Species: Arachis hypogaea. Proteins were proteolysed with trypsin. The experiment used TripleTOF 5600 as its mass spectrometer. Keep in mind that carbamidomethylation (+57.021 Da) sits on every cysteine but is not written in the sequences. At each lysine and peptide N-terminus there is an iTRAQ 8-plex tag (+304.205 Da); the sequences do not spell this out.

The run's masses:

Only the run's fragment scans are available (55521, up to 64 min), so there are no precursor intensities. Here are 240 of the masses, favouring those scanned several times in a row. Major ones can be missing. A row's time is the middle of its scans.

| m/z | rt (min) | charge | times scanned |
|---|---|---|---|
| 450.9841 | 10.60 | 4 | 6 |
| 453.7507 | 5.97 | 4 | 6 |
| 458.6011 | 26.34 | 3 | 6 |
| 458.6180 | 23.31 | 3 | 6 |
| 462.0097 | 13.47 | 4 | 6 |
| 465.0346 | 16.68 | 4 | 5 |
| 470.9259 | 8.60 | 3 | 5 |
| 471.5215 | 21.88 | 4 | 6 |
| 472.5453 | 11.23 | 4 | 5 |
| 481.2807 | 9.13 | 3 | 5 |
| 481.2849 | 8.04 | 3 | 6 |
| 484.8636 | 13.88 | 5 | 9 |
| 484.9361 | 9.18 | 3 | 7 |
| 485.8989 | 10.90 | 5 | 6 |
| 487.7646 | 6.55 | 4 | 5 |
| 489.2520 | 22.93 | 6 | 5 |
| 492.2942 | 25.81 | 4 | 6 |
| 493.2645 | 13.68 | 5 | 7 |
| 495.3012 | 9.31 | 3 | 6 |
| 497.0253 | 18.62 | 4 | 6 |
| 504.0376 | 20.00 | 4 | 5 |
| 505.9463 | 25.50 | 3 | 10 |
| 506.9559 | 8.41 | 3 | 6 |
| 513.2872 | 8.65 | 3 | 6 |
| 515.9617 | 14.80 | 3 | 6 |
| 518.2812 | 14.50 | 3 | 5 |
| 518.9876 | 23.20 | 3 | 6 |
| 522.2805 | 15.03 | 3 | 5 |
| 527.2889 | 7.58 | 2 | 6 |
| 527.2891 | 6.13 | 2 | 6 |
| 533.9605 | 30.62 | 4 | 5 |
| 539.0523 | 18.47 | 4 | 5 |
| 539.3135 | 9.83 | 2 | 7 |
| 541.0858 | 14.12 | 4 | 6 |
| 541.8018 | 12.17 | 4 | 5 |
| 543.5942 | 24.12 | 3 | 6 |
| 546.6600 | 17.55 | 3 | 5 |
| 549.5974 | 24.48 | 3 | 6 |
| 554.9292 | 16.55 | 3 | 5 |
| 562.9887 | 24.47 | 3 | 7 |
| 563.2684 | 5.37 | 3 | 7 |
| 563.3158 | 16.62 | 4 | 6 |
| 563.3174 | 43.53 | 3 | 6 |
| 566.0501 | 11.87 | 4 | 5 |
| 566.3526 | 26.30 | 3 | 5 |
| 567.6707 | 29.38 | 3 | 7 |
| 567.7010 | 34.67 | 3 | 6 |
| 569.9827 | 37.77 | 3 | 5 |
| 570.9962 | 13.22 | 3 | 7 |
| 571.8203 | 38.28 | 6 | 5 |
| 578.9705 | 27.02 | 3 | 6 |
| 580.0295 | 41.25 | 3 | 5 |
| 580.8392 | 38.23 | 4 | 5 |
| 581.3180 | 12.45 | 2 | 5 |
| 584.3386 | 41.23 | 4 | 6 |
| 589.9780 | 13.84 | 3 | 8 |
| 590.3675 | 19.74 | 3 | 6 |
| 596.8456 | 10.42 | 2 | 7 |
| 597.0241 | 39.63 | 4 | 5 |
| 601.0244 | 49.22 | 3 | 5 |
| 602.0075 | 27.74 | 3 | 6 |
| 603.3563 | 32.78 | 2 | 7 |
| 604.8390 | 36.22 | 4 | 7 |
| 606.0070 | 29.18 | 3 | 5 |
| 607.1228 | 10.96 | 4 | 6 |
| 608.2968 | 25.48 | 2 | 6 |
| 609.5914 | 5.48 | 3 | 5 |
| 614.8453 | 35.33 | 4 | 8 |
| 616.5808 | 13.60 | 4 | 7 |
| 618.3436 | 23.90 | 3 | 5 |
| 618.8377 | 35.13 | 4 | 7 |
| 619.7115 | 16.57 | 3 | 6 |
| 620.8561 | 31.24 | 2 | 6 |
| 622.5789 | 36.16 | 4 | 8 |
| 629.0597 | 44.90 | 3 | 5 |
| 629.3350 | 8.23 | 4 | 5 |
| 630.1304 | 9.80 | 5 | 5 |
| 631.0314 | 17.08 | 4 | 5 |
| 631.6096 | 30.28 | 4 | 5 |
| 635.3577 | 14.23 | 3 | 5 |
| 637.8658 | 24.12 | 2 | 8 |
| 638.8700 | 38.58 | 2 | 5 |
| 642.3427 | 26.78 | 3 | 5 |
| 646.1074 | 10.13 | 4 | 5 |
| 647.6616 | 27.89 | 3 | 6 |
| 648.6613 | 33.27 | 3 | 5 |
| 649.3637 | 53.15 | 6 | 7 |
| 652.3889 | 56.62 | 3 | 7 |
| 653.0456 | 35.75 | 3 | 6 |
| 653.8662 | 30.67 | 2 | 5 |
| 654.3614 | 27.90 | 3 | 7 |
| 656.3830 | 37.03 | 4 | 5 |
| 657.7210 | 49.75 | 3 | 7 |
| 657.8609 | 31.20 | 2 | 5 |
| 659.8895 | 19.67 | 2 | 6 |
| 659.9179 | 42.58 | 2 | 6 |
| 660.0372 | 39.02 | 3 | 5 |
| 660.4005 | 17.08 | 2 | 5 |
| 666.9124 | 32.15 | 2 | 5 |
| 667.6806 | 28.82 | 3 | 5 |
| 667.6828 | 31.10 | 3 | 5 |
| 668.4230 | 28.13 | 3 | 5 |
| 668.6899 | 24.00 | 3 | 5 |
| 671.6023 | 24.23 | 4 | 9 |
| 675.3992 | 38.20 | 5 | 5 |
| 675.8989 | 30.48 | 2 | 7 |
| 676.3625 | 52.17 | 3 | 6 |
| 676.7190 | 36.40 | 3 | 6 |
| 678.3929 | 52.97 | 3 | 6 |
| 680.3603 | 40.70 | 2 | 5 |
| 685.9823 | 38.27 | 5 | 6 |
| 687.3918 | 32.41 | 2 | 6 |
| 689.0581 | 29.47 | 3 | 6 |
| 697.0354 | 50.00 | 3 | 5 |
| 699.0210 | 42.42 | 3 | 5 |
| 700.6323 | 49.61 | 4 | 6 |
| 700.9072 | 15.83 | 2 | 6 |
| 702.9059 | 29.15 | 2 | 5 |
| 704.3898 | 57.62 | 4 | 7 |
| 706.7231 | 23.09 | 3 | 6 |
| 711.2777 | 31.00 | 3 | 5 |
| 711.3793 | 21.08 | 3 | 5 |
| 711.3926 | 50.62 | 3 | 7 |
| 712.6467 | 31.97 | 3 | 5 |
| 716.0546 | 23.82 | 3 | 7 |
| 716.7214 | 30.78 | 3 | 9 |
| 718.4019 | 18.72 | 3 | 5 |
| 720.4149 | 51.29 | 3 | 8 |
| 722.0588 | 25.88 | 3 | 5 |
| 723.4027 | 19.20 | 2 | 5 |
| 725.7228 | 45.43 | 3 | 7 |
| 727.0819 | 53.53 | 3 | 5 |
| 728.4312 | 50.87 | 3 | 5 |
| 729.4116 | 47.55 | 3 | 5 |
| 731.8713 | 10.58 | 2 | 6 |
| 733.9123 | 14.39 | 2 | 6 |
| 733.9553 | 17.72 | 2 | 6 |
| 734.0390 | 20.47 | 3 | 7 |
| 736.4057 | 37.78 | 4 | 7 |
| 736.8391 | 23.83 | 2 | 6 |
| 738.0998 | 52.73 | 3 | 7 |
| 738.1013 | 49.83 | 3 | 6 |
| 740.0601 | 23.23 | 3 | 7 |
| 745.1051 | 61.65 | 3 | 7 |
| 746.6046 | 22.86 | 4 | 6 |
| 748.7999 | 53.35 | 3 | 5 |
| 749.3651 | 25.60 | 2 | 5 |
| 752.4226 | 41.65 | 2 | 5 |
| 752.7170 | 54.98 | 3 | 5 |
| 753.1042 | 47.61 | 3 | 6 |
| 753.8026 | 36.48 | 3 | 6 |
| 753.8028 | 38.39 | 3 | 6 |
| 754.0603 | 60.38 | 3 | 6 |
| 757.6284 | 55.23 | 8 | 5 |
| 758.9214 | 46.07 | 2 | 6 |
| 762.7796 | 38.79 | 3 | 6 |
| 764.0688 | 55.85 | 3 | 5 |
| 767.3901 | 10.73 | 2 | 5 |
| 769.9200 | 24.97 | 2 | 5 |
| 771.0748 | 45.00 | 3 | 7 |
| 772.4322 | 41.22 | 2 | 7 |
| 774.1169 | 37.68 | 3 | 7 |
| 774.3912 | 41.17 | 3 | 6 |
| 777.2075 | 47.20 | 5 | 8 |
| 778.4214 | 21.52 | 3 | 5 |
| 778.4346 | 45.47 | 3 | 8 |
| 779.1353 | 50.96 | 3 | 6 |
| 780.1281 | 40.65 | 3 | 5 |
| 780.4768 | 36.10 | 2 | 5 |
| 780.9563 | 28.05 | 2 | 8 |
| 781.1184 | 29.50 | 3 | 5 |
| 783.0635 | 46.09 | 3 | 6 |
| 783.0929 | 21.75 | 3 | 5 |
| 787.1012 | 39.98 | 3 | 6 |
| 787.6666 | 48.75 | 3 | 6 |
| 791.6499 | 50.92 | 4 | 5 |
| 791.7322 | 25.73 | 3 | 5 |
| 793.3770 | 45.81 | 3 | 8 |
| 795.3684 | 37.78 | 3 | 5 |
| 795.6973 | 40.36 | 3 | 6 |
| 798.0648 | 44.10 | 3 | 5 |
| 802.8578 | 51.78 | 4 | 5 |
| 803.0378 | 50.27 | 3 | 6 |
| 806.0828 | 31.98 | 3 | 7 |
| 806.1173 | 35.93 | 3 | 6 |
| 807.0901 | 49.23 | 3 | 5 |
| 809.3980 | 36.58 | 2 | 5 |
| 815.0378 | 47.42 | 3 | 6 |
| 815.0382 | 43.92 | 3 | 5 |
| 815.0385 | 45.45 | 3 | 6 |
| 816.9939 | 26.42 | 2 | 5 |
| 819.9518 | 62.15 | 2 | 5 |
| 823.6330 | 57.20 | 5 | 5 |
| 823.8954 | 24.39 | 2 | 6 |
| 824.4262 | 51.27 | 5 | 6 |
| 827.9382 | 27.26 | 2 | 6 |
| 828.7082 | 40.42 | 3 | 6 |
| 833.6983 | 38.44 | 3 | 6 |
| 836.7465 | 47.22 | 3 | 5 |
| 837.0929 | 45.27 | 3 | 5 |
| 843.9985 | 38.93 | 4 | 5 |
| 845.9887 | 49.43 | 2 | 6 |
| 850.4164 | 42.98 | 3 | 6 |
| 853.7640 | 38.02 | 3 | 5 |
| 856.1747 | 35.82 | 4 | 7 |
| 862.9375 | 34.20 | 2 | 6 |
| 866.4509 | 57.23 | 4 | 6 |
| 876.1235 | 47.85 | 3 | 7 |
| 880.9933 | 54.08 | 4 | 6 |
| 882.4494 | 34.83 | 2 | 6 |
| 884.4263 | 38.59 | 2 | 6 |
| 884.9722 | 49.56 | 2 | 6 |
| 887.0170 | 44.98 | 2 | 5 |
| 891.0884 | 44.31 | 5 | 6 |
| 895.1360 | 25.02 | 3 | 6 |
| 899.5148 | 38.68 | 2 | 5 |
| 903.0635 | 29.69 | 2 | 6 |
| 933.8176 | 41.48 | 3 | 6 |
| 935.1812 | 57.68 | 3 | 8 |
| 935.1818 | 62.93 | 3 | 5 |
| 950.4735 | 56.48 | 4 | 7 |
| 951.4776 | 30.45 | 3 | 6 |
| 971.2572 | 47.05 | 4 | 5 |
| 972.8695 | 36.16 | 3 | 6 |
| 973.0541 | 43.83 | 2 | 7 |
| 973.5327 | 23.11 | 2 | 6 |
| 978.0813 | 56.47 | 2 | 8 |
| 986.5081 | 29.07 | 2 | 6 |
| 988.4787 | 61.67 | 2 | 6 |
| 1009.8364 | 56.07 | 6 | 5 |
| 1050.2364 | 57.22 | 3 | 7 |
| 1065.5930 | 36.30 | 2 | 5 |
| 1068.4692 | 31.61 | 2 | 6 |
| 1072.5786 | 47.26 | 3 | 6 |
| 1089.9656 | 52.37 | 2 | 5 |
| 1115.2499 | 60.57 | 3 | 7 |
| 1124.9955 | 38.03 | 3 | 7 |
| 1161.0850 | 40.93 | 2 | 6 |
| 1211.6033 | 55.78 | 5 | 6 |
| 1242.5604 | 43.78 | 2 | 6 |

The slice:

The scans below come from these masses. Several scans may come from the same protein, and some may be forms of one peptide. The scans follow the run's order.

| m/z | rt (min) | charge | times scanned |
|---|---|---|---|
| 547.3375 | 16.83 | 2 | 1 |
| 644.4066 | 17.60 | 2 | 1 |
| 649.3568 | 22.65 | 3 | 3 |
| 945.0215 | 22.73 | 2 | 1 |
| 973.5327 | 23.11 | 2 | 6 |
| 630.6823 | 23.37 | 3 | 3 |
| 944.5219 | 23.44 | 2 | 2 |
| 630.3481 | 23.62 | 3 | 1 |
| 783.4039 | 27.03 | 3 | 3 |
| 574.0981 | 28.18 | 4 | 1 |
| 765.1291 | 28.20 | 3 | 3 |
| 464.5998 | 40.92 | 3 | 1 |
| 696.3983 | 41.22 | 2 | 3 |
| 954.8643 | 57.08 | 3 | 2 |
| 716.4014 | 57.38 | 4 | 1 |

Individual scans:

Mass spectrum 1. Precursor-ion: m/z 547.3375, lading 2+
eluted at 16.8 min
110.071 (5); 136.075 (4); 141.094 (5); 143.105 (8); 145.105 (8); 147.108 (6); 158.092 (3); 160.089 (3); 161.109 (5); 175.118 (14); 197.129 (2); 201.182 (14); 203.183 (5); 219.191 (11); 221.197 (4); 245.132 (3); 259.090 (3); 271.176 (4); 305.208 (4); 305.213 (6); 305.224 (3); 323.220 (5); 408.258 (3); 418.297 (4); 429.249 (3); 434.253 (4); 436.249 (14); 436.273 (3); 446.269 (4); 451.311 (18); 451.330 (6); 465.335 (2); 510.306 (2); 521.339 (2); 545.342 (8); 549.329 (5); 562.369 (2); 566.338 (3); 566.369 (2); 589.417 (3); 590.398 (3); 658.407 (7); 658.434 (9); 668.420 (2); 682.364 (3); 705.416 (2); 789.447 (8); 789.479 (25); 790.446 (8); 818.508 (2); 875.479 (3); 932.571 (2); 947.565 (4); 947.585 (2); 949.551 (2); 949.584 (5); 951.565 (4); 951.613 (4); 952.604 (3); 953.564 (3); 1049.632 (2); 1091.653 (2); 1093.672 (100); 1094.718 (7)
Peak labels: 175.12 = y1 | 446.27 = y4 | 545.34 = y5 | 658.43 = y6 | 436.25 = b1 | 549.33 = b2 | 705.42 = b4 | 158.09 = y1-17 | 271.18 = y2-17 | 429.25 = y4-17 | 408.26 = a1 | 521.34 = a2 | 305.21 = cleaved tag
Peptide: MIVGTLR
Est. probability: 98%

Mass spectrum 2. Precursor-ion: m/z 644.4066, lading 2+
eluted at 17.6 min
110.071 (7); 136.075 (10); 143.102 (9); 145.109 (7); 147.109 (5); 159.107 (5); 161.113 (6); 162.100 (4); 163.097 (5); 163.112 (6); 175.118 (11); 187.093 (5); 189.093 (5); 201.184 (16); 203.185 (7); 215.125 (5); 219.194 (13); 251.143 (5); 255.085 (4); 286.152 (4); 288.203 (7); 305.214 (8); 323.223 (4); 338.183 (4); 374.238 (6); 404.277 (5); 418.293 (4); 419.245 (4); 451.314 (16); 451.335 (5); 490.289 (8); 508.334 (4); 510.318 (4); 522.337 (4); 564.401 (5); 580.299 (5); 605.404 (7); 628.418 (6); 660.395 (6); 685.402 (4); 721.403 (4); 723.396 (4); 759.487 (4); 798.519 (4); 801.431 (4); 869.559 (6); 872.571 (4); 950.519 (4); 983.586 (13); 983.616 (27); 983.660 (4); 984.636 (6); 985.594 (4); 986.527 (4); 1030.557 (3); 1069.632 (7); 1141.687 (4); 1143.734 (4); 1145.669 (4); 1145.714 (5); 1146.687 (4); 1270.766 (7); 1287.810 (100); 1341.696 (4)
Peak labels: 175.12 = y1 | 628.42 = y5 | 798.52 = y7 | 869.56 = y8 | 490.29 = b2 | 660.40 = b4 | 286.15 = y2-17 | 305.21 = cleaved tag
Peptide: NAGIVLLQR
Est. probability: 90%

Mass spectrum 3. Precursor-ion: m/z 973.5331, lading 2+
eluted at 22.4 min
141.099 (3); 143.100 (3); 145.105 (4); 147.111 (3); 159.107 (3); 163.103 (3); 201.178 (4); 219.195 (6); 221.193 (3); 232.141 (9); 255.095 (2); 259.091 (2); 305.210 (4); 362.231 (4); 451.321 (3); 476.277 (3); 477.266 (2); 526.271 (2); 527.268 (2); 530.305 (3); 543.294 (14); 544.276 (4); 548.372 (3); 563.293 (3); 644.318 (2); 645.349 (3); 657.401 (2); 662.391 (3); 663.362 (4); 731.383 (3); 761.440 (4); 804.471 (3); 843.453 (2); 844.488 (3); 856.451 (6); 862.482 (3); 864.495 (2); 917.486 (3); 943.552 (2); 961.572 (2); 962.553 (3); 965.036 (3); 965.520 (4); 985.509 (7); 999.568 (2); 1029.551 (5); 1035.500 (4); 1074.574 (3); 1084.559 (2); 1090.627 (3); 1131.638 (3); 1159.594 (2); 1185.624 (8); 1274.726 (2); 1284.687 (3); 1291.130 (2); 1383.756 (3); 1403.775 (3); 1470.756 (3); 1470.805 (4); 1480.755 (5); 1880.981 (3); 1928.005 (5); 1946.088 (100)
Peak labels: 232.14 = y2 | 543.29 = y5 | 856.45 = y8 | 985.51 = y9 | 1084.56 = y10 | 1185.62 = y11 | 1284.69 = y12 | 1383.76 = y13 | 1470.76 = y14 | 362.23 = b1 | 476.28 = b2 | 761.44 = b5 | 862.48 = b6 | 961.57 = b7 | 1274.73 = b10 | 1403.78 = b11 | 526.27 = y5-17 | 645.35 = b4-17 | 844.49 = b6-18 | 943.55 = b7-18 | 305.21 = cleaved tag
Peptide: GNSVVTVEALEPVN[Deamidated]RG
Est. probability: 95%

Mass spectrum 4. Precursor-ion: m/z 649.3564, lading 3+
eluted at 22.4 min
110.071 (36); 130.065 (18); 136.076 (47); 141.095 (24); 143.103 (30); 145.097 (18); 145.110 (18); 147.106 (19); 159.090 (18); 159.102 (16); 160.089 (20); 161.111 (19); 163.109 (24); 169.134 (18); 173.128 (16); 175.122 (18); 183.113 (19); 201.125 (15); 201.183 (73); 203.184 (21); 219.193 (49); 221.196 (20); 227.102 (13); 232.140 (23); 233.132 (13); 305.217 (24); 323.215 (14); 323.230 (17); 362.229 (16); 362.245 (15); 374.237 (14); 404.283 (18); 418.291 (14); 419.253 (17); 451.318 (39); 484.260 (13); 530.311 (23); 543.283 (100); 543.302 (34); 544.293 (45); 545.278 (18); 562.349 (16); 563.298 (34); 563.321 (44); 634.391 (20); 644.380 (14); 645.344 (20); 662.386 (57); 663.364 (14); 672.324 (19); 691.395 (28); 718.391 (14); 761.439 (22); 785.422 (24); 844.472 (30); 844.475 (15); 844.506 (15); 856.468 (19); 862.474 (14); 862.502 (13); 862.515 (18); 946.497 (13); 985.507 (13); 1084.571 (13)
Same neutral mass as scan 3, in a different charge state and at about the same time. Shared peaks include that scan's b1, b5, b6, y2, y5, y8, y9 and y10.
Peak labels: 232.14 = y2 | 543.28 = y5 | 672.32 = y6 | 785.42 = y7 | 856.47 = y8 | 985.51 = y9 | 1084.57 = y10 | 362.23 = b1 | 563.30 = b3 | 662.39 = b4 | 761.44 = b5 | 862.50 = b6 | 645.34 = b4-17 | 844.48 = b6-18
Peptide: GNSVVTVEALEPVN[Deamidated]RG
Est. probability: 95%

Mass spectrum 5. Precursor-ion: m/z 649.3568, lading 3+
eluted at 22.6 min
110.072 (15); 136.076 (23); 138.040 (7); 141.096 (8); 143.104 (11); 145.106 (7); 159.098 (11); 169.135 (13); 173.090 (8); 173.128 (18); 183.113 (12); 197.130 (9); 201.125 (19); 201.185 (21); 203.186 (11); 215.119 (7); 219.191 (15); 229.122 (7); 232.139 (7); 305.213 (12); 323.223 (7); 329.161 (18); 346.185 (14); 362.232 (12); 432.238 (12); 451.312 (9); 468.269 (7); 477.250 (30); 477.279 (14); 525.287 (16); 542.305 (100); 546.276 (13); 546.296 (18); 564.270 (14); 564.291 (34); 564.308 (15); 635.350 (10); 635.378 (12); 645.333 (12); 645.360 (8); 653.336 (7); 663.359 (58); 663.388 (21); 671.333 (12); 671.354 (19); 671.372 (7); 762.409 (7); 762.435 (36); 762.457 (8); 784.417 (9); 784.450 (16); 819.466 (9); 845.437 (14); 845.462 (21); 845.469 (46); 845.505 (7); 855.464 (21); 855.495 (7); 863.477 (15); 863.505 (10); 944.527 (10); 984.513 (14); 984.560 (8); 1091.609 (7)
Peak labels: 232.14 = y2 | 346.19 = y3 | 542.31 = y5 | 671.35 = y6 | 784.42 = y7 | 855.46 = y8 | 984.51 = y9 | 362.23 = b1 | 564.29 = b3 | 663.36 = b4 | 762.44 = b5 | 863.48 = b6 | 1091.61 = b8 | 329.16 = y3-17 | 525.29 = y5-17 | 653.34 = y6-18 | 546.28 = b3-18 | 645.36 = b4-18 | 845.47 = b6-18 | 944.53 = b7-18 | 169.14 = int PV-28 | 173.13 = int VT-28 | 183.11 = int VT-18 | 197.13 = int PV | 201.13 = int VT | 305.21 = cleaved tag
Peptide: GN[Deamidated]SVVTVEALEPVNRG
Est. probability: 95%

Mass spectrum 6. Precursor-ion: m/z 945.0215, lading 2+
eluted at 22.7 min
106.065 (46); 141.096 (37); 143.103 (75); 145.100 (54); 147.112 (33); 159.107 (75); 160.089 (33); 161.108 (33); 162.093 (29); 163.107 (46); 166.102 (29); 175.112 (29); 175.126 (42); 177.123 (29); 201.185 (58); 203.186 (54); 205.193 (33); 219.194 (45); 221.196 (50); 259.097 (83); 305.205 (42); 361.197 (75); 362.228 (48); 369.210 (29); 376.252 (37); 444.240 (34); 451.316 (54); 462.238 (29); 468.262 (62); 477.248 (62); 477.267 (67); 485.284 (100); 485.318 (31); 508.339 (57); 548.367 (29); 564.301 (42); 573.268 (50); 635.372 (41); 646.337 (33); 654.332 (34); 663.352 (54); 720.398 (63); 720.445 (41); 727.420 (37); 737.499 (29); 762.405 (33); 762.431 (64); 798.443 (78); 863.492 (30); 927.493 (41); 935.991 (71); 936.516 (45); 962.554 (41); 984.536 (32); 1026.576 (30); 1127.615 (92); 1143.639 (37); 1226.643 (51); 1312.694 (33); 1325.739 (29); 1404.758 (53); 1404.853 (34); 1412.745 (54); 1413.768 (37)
Compared with scan 5, this peptide measures about 57.02 Da lighter. The peaks in common include scan 5's b1, b3, b4, b5 and b6. Shifted by that mass: that scan's y5 to 485.28 (y4 here), y8 to 798.44 (y7 here), y9 to 927.49 (y8 here).
Peak labels: 485.28 = y4 | 727.42 = y6 | 798.44 = y7 | 927.49 = y8 | 1026.58 = y9 | 1127.62 = y10 | 1325.74 = y12 | 362.23 = b1 | 477.27 = b2 | 564.30 = b3 | 663.35 = b4 | 762.43 = b5 | 863.49 = b6 | 962.55 = b7 | 1404.76 = b11 | 468.26 = y4-17 | 646.34 = b4-17 | 635.37 = a4 | 936.52 = precursor-17^2
Peptide: GN[Deamidated]SVVTVEALEPVNR
Est. probability: 98%

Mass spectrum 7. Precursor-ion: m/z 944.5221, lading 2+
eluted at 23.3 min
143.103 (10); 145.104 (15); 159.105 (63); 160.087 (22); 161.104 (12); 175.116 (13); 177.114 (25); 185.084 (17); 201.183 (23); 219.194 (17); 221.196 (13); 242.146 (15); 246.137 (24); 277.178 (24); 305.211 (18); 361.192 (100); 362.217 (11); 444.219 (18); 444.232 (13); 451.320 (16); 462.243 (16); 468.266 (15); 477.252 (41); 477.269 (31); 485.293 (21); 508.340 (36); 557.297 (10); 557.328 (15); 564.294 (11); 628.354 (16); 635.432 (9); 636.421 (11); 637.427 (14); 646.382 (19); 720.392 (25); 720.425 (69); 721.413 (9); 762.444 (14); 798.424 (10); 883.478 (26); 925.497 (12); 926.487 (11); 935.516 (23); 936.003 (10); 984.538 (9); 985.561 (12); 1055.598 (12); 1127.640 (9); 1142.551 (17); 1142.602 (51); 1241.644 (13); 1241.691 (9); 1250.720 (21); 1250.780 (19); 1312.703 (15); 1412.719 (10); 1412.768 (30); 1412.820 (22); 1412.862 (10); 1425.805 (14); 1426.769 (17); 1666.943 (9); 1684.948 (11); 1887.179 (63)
Peak labels: 175.12 = y1 | 1412.77 = y13 | 935.52 = precursor-18^2 | 936.00 = precursor-17^2 | 305.21 = cleaved tag
Peptide: GNSVVTVEALEPVNR
Est. probability: 60%
Other contenders: SPSLAHRSTVSATNR [10%]

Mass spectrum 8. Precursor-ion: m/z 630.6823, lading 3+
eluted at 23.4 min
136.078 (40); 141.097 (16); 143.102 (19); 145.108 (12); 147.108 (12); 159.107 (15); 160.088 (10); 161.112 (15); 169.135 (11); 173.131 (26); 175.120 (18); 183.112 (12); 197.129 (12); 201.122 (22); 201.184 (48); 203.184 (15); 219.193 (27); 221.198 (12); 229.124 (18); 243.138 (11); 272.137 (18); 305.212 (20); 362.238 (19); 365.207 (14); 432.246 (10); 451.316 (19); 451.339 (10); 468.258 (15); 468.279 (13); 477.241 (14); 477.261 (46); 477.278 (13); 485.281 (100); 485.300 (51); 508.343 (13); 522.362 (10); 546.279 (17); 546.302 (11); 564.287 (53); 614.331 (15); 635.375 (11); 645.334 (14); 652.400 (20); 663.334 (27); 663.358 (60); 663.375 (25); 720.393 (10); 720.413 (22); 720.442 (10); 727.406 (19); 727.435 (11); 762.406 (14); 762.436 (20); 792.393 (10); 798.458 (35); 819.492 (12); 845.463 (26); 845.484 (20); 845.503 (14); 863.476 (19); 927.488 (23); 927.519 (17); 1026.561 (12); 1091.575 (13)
Peak labels: 175.12 = y1 | 485.28 = y4 | 614.33 = y5 | 727.41 = y6 | 798.46 = y7 | 927.49 = y8 | 1026.56 = y9 | 663.38 = y12^2 | 362.24 = b1 | 477.26 = b2 | 564.29 = b3 | 663.36 = b4 | 762.44 = b5 | 863.48 = b6 | 1091.58 = b8 | 272.14 = y2-17 | 468.26 = y4-17 | 546.28 = b3-18 | 845.46 = b6-18 | 169.14 = int PV-28 | 183.11 = int VT-18 | 197.13 = int PV | 201.12 = int VT | 305.21 = cleaved tag
Peptide: GN[Deamidated]SVVTVEALEPVNR via the M+1 peak
Est. probability: 90%

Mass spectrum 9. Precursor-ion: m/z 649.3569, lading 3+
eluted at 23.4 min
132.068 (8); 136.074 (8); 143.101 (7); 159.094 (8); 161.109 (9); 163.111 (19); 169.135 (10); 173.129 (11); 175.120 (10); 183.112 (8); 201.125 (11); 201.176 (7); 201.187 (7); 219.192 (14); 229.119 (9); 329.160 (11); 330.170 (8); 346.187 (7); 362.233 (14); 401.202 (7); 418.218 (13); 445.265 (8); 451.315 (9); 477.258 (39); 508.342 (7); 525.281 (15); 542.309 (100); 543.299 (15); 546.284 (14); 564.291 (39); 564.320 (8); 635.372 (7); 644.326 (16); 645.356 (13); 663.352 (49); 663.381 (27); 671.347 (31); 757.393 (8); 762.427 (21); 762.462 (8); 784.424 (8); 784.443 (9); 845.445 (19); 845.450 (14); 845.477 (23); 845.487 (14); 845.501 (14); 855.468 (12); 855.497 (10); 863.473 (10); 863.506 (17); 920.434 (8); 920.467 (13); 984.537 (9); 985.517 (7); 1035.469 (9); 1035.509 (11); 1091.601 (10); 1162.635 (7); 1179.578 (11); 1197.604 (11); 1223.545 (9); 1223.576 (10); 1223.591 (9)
The same precursor as scan 5. Recurring here: that scan's b5, b6, b8, y3, y5, y6, y7 and y8.
Peak labels: 346.19 = y3 | 542.31 = y5 | 671.35 = y6 | 784.42 = y7 | 855.47 = y8 | 362.23 = b1 | 477.26 = b2 | 564.29 = b3 | 663.35 = b4 | 762.43 = b5 | 863.47 = b6 | 1091.60 = b8 | 1162.64 = b9 | 329.16 = y3-17 | 525.28 = y5-17 | 546.28 = b3-18 | 645.36 = b4-18 | 845.48 = b6-18 | 173.13 = int VT-28 | 183.11 = int VT-18 | 201.13 = int VT | 229.12 = int VE | 401.20 = int N[Deamidated]SVV
Peptide: GN[Deamidated]SVVTVEALEPVNRG
Est. probability: 99%

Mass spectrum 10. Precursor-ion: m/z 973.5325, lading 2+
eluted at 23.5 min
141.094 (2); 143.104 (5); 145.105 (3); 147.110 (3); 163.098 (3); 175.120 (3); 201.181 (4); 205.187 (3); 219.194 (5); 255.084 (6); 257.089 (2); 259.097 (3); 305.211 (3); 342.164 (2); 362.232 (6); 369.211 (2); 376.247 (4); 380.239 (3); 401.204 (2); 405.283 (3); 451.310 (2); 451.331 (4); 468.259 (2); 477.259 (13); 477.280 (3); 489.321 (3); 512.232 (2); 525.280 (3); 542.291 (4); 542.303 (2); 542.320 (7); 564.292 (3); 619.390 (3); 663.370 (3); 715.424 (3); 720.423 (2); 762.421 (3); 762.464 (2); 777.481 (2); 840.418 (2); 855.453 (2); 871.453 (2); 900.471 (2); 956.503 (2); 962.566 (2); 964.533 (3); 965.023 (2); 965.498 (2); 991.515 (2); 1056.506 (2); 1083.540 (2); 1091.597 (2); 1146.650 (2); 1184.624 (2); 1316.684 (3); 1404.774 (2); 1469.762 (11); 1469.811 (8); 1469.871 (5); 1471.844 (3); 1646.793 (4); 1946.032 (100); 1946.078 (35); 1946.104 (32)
Same neutral mass as scan 9, in a different charge state and at about the same time. Shared peaks include that scan's b1, b2, b3, b5, b8, y5 and y8.
Peak labels: 542.30 = y5 | 855.45 = y8 | 542.29 = y10^2 | 1184.62 = y11 | 1469.81 = y14 | 362.23 = b1 | 477.26 = b2 | 564.29 = b3 | 663.37 = b4 | 762.42 = b5 | 1091.60 = b8 | 1404.77 = b11 | 525.28 = y5-17 | 964.53 = precursor-18^2 | 965.02 = precursor-17^2 | 1946.03 = precursor | 305.21 = cleaved tag
Peptide: GN[Deamidated]SVVTVEALEPVNRG
Est. probability: 99%

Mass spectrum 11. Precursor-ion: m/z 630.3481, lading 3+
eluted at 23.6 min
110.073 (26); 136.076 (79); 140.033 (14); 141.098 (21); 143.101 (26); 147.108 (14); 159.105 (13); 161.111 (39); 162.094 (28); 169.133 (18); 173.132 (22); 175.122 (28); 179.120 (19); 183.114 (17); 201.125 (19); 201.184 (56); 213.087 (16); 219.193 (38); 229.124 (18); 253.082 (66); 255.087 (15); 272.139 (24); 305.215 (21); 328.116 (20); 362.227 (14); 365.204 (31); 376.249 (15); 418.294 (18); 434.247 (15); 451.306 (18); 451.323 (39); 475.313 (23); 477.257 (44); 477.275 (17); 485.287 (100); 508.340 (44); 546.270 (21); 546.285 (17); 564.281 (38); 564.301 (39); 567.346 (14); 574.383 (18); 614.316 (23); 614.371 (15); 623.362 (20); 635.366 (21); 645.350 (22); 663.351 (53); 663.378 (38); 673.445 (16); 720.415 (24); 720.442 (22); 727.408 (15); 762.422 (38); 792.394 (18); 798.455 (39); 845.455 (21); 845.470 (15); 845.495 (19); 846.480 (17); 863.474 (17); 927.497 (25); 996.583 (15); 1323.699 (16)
The same neutral mass as scan 6, in a different charge state. Shared peaks include scan 6's b3, b4, b5, b6, y4, y6, y7 and y8.
Peak labels: 175.12 = y1 | 485.29 = y4 | 614.32 = y5 | 727.41 = y6 | 798.46 = y7 | 927.50 = y8 | 663.38 = y12^2 | 477.26 = b2 | 564.30 = b3 | 663.35 = b4 | 762.42 = b5 | 863.47 = b6 | 272.14 = y2-17 | 546.29 = b3-18 | 645.35 = b4-18 | 845.47 = b6-18 | 635.37 = a4 | 305.22 = cleaved tag
Peptide: GN[Deamidated]SVVTVEALEPVNR
Est. probability: 98%

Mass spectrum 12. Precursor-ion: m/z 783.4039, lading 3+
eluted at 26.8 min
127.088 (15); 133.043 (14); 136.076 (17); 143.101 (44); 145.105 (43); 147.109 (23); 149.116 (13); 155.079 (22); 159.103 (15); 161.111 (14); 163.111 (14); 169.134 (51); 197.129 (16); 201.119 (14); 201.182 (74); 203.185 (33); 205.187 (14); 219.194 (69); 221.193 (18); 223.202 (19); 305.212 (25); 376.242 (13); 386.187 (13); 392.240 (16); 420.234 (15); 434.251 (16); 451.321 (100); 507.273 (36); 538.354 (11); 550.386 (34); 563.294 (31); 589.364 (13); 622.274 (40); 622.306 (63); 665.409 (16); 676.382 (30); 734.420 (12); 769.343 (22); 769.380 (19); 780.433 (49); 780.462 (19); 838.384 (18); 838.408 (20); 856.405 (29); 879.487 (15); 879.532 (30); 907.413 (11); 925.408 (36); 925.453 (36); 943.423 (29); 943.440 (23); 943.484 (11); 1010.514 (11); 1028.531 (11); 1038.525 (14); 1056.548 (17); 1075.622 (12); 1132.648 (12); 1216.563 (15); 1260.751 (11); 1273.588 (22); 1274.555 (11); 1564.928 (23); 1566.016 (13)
Peak labels: 451.32 = y1 | 550.39 = y2 | 665.41 = y3 | 780.43 = y4 | 1075.62 = y7 | 1132.65 = y8 | 392.24 = b1 | 507.27 = b2 | 622.31 = b3 | 769.38 = b4 | 856.41 = b5 | 943.42 = b6 | 1216.56 = b8 | 1273.59 = b9 | 838.38 = b5-18 | 925.41 = b6-18 | 1038.53 = b7-18 | 133.04 = C(cam) immonium | 305.21 = cleaved tag
Peptide: SDDFSSLCGPVVDDVK
Est. probability: 99%

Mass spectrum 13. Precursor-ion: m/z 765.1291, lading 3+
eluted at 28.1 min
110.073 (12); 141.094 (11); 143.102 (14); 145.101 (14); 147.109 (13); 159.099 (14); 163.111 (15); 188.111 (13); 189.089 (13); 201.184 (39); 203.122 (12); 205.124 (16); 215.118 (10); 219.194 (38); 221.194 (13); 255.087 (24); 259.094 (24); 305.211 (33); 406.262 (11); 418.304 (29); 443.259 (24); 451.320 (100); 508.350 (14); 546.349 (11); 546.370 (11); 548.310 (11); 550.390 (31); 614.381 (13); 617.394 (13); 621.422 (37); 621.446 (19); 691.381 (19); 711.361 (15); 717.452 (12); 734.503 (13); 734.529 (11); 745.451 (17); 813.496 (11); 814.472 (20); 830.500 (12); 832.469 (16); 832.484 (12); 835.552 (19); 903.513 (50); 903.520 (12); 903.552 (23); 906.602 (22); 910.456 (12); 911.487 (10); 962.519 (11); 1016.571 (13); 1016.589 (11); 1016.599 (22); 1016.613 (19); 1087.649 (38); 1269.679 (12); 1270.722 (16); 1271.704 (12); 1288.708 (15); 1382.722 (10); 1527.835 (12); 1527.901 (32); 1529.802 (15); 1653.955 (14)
Peak labels: 451.32 = y1 | 550.39 = y2 | 621.42 = y3 | 734.50 = y4 | 835.55 = y5 | 906.60 = y6 | 418.30 = b1 | 546.35 = b2 | 617.39 = b3 | 745.45 = b4 | 832.48 = b5 | 903.52 = b6 | 1016.60 = b7 | 1087.65 = b8 | 1288.71 = b11 | 814.47 = b5-18 | 1270.72 = b11-18 | 1271.70 = b11-17 | 717.45 = a4 | 305.21 = cleaved tag
Peptide: LQAQSALAGSGVATLAVK
Est. probability: 99%

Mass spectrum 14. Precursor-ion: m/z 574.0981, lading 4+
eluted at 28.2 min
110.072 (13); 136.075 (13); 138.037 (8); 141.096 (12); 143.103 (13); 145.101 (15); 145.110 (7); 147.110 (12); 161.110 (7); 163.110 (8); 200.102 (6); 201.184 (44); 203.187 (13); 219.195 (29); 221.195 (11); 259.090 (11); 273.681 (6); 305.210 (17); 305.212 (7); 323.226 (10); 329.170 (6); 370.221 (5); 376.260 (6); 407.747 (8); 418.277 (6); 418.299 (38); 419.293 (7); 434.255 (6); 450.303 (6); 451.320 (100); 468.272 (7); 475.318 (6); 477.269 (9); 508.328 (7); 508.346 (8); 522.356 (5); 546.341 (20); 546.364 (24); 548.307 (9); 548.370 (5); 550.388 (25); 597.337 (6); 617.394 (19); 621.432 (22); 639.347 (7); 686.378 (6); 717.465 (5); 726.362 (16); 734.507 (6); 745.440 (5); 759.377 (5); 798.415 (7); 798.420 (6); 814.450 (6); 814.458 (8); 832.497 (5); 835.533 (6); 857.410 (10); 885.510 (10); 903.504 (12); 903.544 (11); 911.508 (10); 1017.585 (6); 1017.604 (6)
Same neutral mass as scan 13, at another charge and at about the same time. Shared peaks include scan 13's b3, b4, b5, b6, y1, y2, y3 and y4.
Peak labels: 451.32 = y1 | 550.39 = y2 | 621.43 = y3 | 734.51 = y4 | 418.28 = y5^2 | 418.30 = b1 | 546.36 = b2 | 617.39 = b3 | 745.44 = b4 | 832.50 = b5 | 903.50 = b6 | 814.46 = b5-18 | 885.51 = b6-18 | 305.21 = cleaved tag
Peptide: LQAQSALAGSGVATLAVK
Est. probability: 99%

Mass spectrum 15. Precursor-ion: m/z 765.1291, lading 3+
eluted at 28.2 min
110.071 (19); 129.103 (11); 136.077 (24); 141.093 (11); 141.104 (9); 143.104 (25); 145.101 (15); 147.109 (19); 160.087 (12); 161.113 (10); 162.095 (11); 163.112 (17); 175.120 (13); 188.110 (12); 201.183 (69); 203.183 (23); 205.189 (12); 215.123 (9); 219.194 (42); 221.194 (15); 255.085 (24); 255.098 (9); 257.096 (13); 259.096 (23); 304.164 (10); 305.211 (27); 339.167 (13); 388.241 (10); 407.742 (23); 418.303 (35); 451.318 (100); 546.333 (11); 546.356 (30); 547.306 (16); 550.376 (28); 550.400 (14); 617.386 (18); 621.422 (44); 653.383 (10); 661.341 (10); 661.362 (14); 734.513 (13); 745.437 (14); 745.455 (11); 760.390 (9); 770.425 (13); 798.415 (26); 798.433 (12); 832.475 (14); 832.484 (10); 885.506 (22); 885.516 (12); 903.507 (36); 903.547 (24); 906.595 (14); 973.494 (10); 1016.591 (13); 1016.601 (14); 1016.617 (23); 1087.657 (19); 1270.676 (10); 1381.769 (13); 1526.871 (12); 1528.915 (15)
The same precursor as scan 13 and at about the same time. Recurring here: scan 13's b6, b7, b8, y1, y2, y3, y4 and y6.
Peak labels: 451.32 = y1 | 550.38 = y2 | 621.42 = y3 | 734.51 = y4 | 906.60 = y6 | 418.30 = b1 | 546.36 = b2 | 617.39 = b3 | 745.46 = b4 | 832.48 = b5 | 903.51 = b6 | 1016.60 = b7 | 1087.66 = b8 | 885.51 = b6-18 | 305.21 = cleaved tag
Peptide: LQAQSALAGSGVATLAVK
Est. probability: 99%

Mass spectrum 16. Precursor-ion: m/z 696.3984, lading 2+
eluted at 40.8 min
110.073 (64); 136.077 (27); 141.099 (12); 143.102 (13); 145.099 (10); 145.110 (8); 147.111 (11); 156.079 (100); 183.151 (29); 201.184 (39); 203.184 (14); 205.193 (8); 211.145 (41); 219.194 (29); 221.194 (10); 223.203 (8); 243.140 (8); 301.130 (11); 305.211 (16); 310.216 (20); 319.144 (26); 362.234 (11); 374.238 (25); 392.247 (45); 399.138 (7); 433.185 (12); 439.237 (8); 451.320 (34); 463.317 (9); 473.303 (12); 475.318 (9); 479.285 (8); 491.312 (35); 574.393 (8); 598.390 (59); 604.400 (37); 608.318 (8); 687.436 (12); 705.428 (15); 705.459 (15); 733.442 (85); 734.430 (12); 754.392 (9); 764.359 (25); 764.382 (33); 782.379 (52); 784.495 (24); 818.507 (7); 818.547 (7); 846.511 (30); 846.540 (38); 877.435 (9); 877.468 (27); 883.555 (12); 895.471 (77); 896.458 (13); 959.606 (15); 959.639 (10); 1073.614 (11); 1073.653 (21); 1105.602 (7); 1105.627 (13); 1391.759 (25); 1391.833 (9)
Peak labels: 156.08 = y1 | 319.14 = y2 | 433.19 = y3 | 392.25 = b1 | 491.31 = b2 | 604.40 = b3 | 733.44 = b4 | 846.51 = b5 | 959.61 = b6 | 1073.65 = b7 | 301.13 = y2-18 | 473.30 = b2-18 | 463.32 = a2 | 110.07 = H immonium | 136.08 = Y immonium | 305.21 = cleaved tag
Peptide: SVLELLNYH
Est. probability: 99%
Likely also present: SSESSIPLVVSVFK, charge 3, m/z 696.41; its peaks: 451.32 = y1 | 598.39 = y2 | 608.32 = b3 | 784.50 = y4 | 883.56 = y5 | 895.47 = b6 | 1105.60 = b8

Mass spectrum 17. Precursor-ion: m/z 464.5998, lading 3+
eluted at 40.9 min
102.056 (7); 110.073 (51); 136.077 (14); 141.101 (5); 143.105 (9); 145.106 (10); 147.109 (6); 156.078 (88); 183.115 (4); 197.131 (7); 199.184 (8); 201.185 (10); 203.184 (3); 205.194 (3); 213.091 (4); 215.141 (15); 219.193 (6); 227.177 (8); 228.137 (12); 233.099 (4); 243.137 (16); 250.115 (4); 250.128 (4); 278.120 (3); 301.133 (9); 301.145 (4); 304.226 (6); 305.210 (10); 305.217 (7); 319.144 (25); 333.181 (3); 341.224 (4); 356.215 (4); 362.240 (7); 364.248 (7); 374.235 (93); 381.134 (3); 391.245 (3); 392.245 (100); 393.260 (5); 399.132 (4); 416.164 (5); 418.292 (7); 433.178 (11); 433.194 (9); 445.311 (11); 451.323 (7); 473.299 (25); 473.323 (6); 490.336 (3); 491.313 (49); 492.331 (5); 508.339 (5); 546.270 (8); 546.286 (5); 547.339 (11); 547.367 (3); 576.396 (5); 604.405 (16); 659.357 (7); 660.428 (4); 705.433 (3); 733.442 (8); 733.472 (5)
Same neutral mass as scan 16, at another charge and at about the same time. Recurring here: scan 16's b1, b2, b3, b4, y1, y2 and y3.
Peak labels: 156.08 = y1 | 319.14 = y2 | 433.18 = y3 | 546.27 = y4 | 659.36 = y5 | 392.25 = b1 | 491.31 = b2 | 604.41 = b3 | 733.44 = b4 | 301.13 = y2-18 | 416.16 = y3-17 | 473.30 = b2-18 | 364.25 = a1 | 576.40 = a3 | 215.14 = int LE-28 | 227.18 = int LL | 228.14 = int LN | 243.14 = int LE | 102.06 = E immonium | 110.07 = H immonium | 136.08 = Y immonium
Peptide: SVLELLNYH
Est. probability: 99%

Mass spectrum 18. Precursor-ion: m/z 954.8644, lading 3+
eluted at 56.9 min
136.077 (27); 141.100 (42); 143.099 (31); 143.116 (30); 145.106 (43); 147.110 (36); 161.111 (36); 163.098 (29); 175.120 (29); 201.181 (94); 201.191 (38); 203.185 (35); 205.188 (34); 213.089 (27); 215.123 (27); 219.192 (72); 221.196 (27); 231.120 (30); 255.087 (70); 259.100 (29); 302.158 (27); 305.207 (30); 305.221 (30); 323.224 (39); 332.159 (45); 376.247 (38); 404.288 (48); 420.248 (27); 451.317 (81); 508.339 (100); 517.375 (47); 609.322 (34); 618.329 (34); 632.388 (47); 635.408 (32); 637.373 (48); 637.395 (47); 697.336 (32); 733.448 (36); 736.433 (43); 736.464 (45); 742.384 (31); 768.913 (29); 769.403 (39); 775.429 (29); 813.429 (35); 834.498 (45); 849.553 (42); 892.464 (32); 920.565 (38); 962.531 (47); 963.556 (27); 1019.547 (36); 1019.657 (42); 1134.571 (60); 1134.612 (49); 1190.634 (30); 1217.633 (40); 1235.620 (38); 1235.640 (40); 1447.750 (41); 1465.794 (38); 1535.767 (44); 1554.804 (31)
Peak labels: 451.32 = y1 | 508.34 = y2 | 637.37 = y3 | 736.46 = y4 | 920.57 = y6 | 1019.66 = y7 | 404.29 = b1 | 632.39 = b3 | 733.45 = b4 | 834.50 = b5 | 962.53 = b7 | 1019.55 = b8 | 1134.61 = b9 | 1235.64 = b10 | 1554.80 = b13 | 1217.63 = b10-18
Peptide: VLDTTGAGDTFTAAFAVALVEGK
Est. probability: 99%

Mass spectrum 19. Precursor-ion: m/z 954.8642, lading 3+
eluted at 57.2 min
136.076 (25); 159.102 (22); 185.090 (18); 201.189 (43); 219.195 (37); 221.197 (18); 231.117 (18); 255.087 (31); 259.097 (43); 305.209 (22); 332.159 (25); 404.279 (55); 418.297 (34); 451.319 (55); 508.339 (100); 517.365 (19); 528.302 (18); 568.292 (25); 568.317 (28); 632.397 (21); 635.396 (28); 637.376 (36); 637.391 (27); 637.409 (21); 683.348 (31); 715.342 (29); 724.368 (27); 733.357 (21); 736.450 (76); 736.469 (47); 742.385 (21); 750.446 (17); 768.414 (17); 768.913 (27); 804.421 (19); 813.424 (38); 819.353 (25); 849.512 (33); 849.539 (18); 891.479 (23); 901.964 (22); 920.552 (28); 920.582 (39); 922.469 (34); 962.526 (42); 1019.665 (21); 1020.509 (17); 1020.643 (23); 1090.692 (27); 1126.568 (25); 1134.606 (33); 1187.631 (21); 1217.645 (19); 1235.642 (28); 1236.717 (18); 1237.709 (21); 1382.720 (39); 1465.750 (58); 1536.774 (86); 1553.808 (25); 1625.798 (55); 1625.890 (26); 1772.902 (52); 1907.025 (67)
The same precursor as scan 18 and at about the same time. The peaks in common include that scan's b3, b9, b10, y1, y2, y3, y4 and y6.
Peak labels: 451.32 = y1 | 508.34 = y2 | 637.38 = y3 | 736.45 = y4 | 849.54 = y5 | 920.58 = y6 | 1090.69 = y8 | 404.28 = b1 | 517.37 = b2 | 632.40 = b3 | 1134.61 = b9 | 1235.64 = b10 | 1382.72 = b11 | 1772.90 = b15 | 1217.65 = b10-18 | 1465.75 = b12-18 | 1536.77 = b13-18
Peptide: VLDTTGAGDTFTAAFAVALVEGK
Est. probability: 99%

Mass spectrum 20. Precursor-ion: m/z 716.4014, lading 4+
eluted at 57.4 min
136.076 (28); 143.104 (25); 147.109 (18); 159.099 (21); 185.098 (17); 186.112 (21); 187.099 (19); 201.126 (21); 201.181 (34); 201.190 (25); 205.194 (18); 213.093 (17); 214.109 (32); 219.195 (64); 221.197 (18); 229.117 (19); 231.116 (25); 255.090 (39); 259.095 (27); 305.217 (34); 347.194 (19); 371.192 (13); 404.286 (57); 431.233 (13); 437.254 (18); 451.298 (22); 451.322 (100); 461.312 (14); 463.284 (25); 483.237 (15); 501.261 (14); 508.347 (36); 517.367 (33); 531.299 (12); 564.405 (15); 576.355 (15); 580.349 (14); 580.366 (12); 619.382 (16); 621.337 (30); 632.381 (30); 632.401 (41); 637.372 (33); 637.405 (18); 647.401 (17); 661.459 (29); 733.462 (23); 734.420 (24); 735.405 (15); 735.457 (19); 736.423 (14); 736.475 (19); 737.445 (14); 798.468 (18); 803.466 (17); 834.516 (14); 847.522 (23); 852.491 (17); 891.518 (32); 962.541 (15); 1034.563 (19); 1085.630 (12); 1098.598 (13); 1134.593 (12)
Same neutral mass as scan 18, in a different charge state and at about the same time. Recurring here: scan 18's b1, b3, b7, b9, y1, y2 and y3.
Peak labels: 451.32 = y1 | 508.35 = y2 | 637.37 = y3 | 619.38 = y9^2 | 404.29 = b1 | 517.37 = b2 | 632.40 = b3 | 891.52 = b6 | 962.54 = b7 | 1134.59 = b9 | 305.22 = cleaved tag
Peptide: VLDTTGAGDTFTAAFAVALVEGK
Est. probability: 90%

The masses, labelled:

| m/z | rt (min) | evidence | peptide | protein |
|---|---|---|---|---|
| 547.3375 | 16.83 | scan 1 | MIVGTLR | Small nuclear ribonucleoprotein G (A0A445CWU1) |
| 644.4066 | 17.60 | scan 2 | NAGIVLLQR | Ribokinase (A0A444Y2Z5) |
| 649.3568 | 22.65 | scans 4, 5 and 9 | GN[Deamidated]SVVTVEALEPVNRG | Small nuclear ribonucleoprotein G (A0A445CWU1) |
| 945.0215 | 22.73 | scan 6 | GN[Deamidated]SVVTVEALEPVNR | Small nuclear ribonucleoprotein G (A0A445CWU1) |
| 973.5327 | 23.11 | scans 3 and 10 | GN[Deamidated]SVVTVEALEPVNRG | Small nuclear ribonucleoprotein G (A0A445CWU1) |
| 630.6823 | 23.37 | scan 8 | GN[Deamidated]SVVTVEALEPVNR via the M+1 peak | Small nuclear ribonucleoprotein G (A0A445CWU1) |
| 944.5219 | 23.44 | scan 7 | GNSVVTVEALEPVNR (uncertain) | Small nuclear ribonucleoprotein G (A0A445CWU1), if the peptide is right |
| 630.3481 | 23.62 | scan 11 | GN[Deamidated]SVVTVEALEPVNR | Small nuclear ribonucleoprotein G (A0A445CWU1) |
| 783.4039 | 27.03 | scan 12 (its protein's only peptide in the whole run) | SDDFSSLCGPVVDDVK | DUF642 domain-containing protein (A0A445CVZ8) (rests on one peptide) |
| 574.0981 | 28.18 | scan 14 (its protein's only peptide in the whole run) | LQAQSALAGSGVATLAVK | Mitochondrial carnitine/acylcarnitine carrier-like protein (A0A444WVX3) (rests on one peptide) |
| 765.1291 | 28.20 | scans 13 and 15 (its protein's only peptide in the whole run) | LQAQSALAGSGVATLAVK | Mitochondrial carnitine/acylcarnitine carrier-like protein (A0A444WVX3) (rests on one peptide) |
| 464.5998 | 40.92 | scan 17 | SVLELLNYH | Ribokinase (A0A444Y2Z5) |
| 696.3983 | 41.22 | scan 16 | SVLELLNYH | Ribokinase (A0A444Y2Z5) |
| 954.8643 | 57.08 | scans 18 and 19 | VLDTTGAGDTFTAAFAVALVEGK | Ribokinase (A0A444Y2Z5) |
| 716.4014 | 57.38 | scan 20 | VLDTTGAGDTFTAAFAVALVEGK | Ribokinase (A0A444Y2Z5) |

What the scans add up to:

- Scans 1, 3, 4, 5, 6, 8, 9, 10 and 11: 3 peptides of Small nuclear ribonucleoprotein G (Ahy_A06g030616, A0A445CWU1). These scans cover residues 27-33 and 64-79 of its 79 residues. Scan 7 may belong here too.
- Scans 2, 16, 17, 18, 19 and 20: 3 peptides of Ribokinase (Ahy_B08g091990, A0A444Y2Z5). These scans cover residues 198-206, 357-379 and 410-418 of its 418 residues.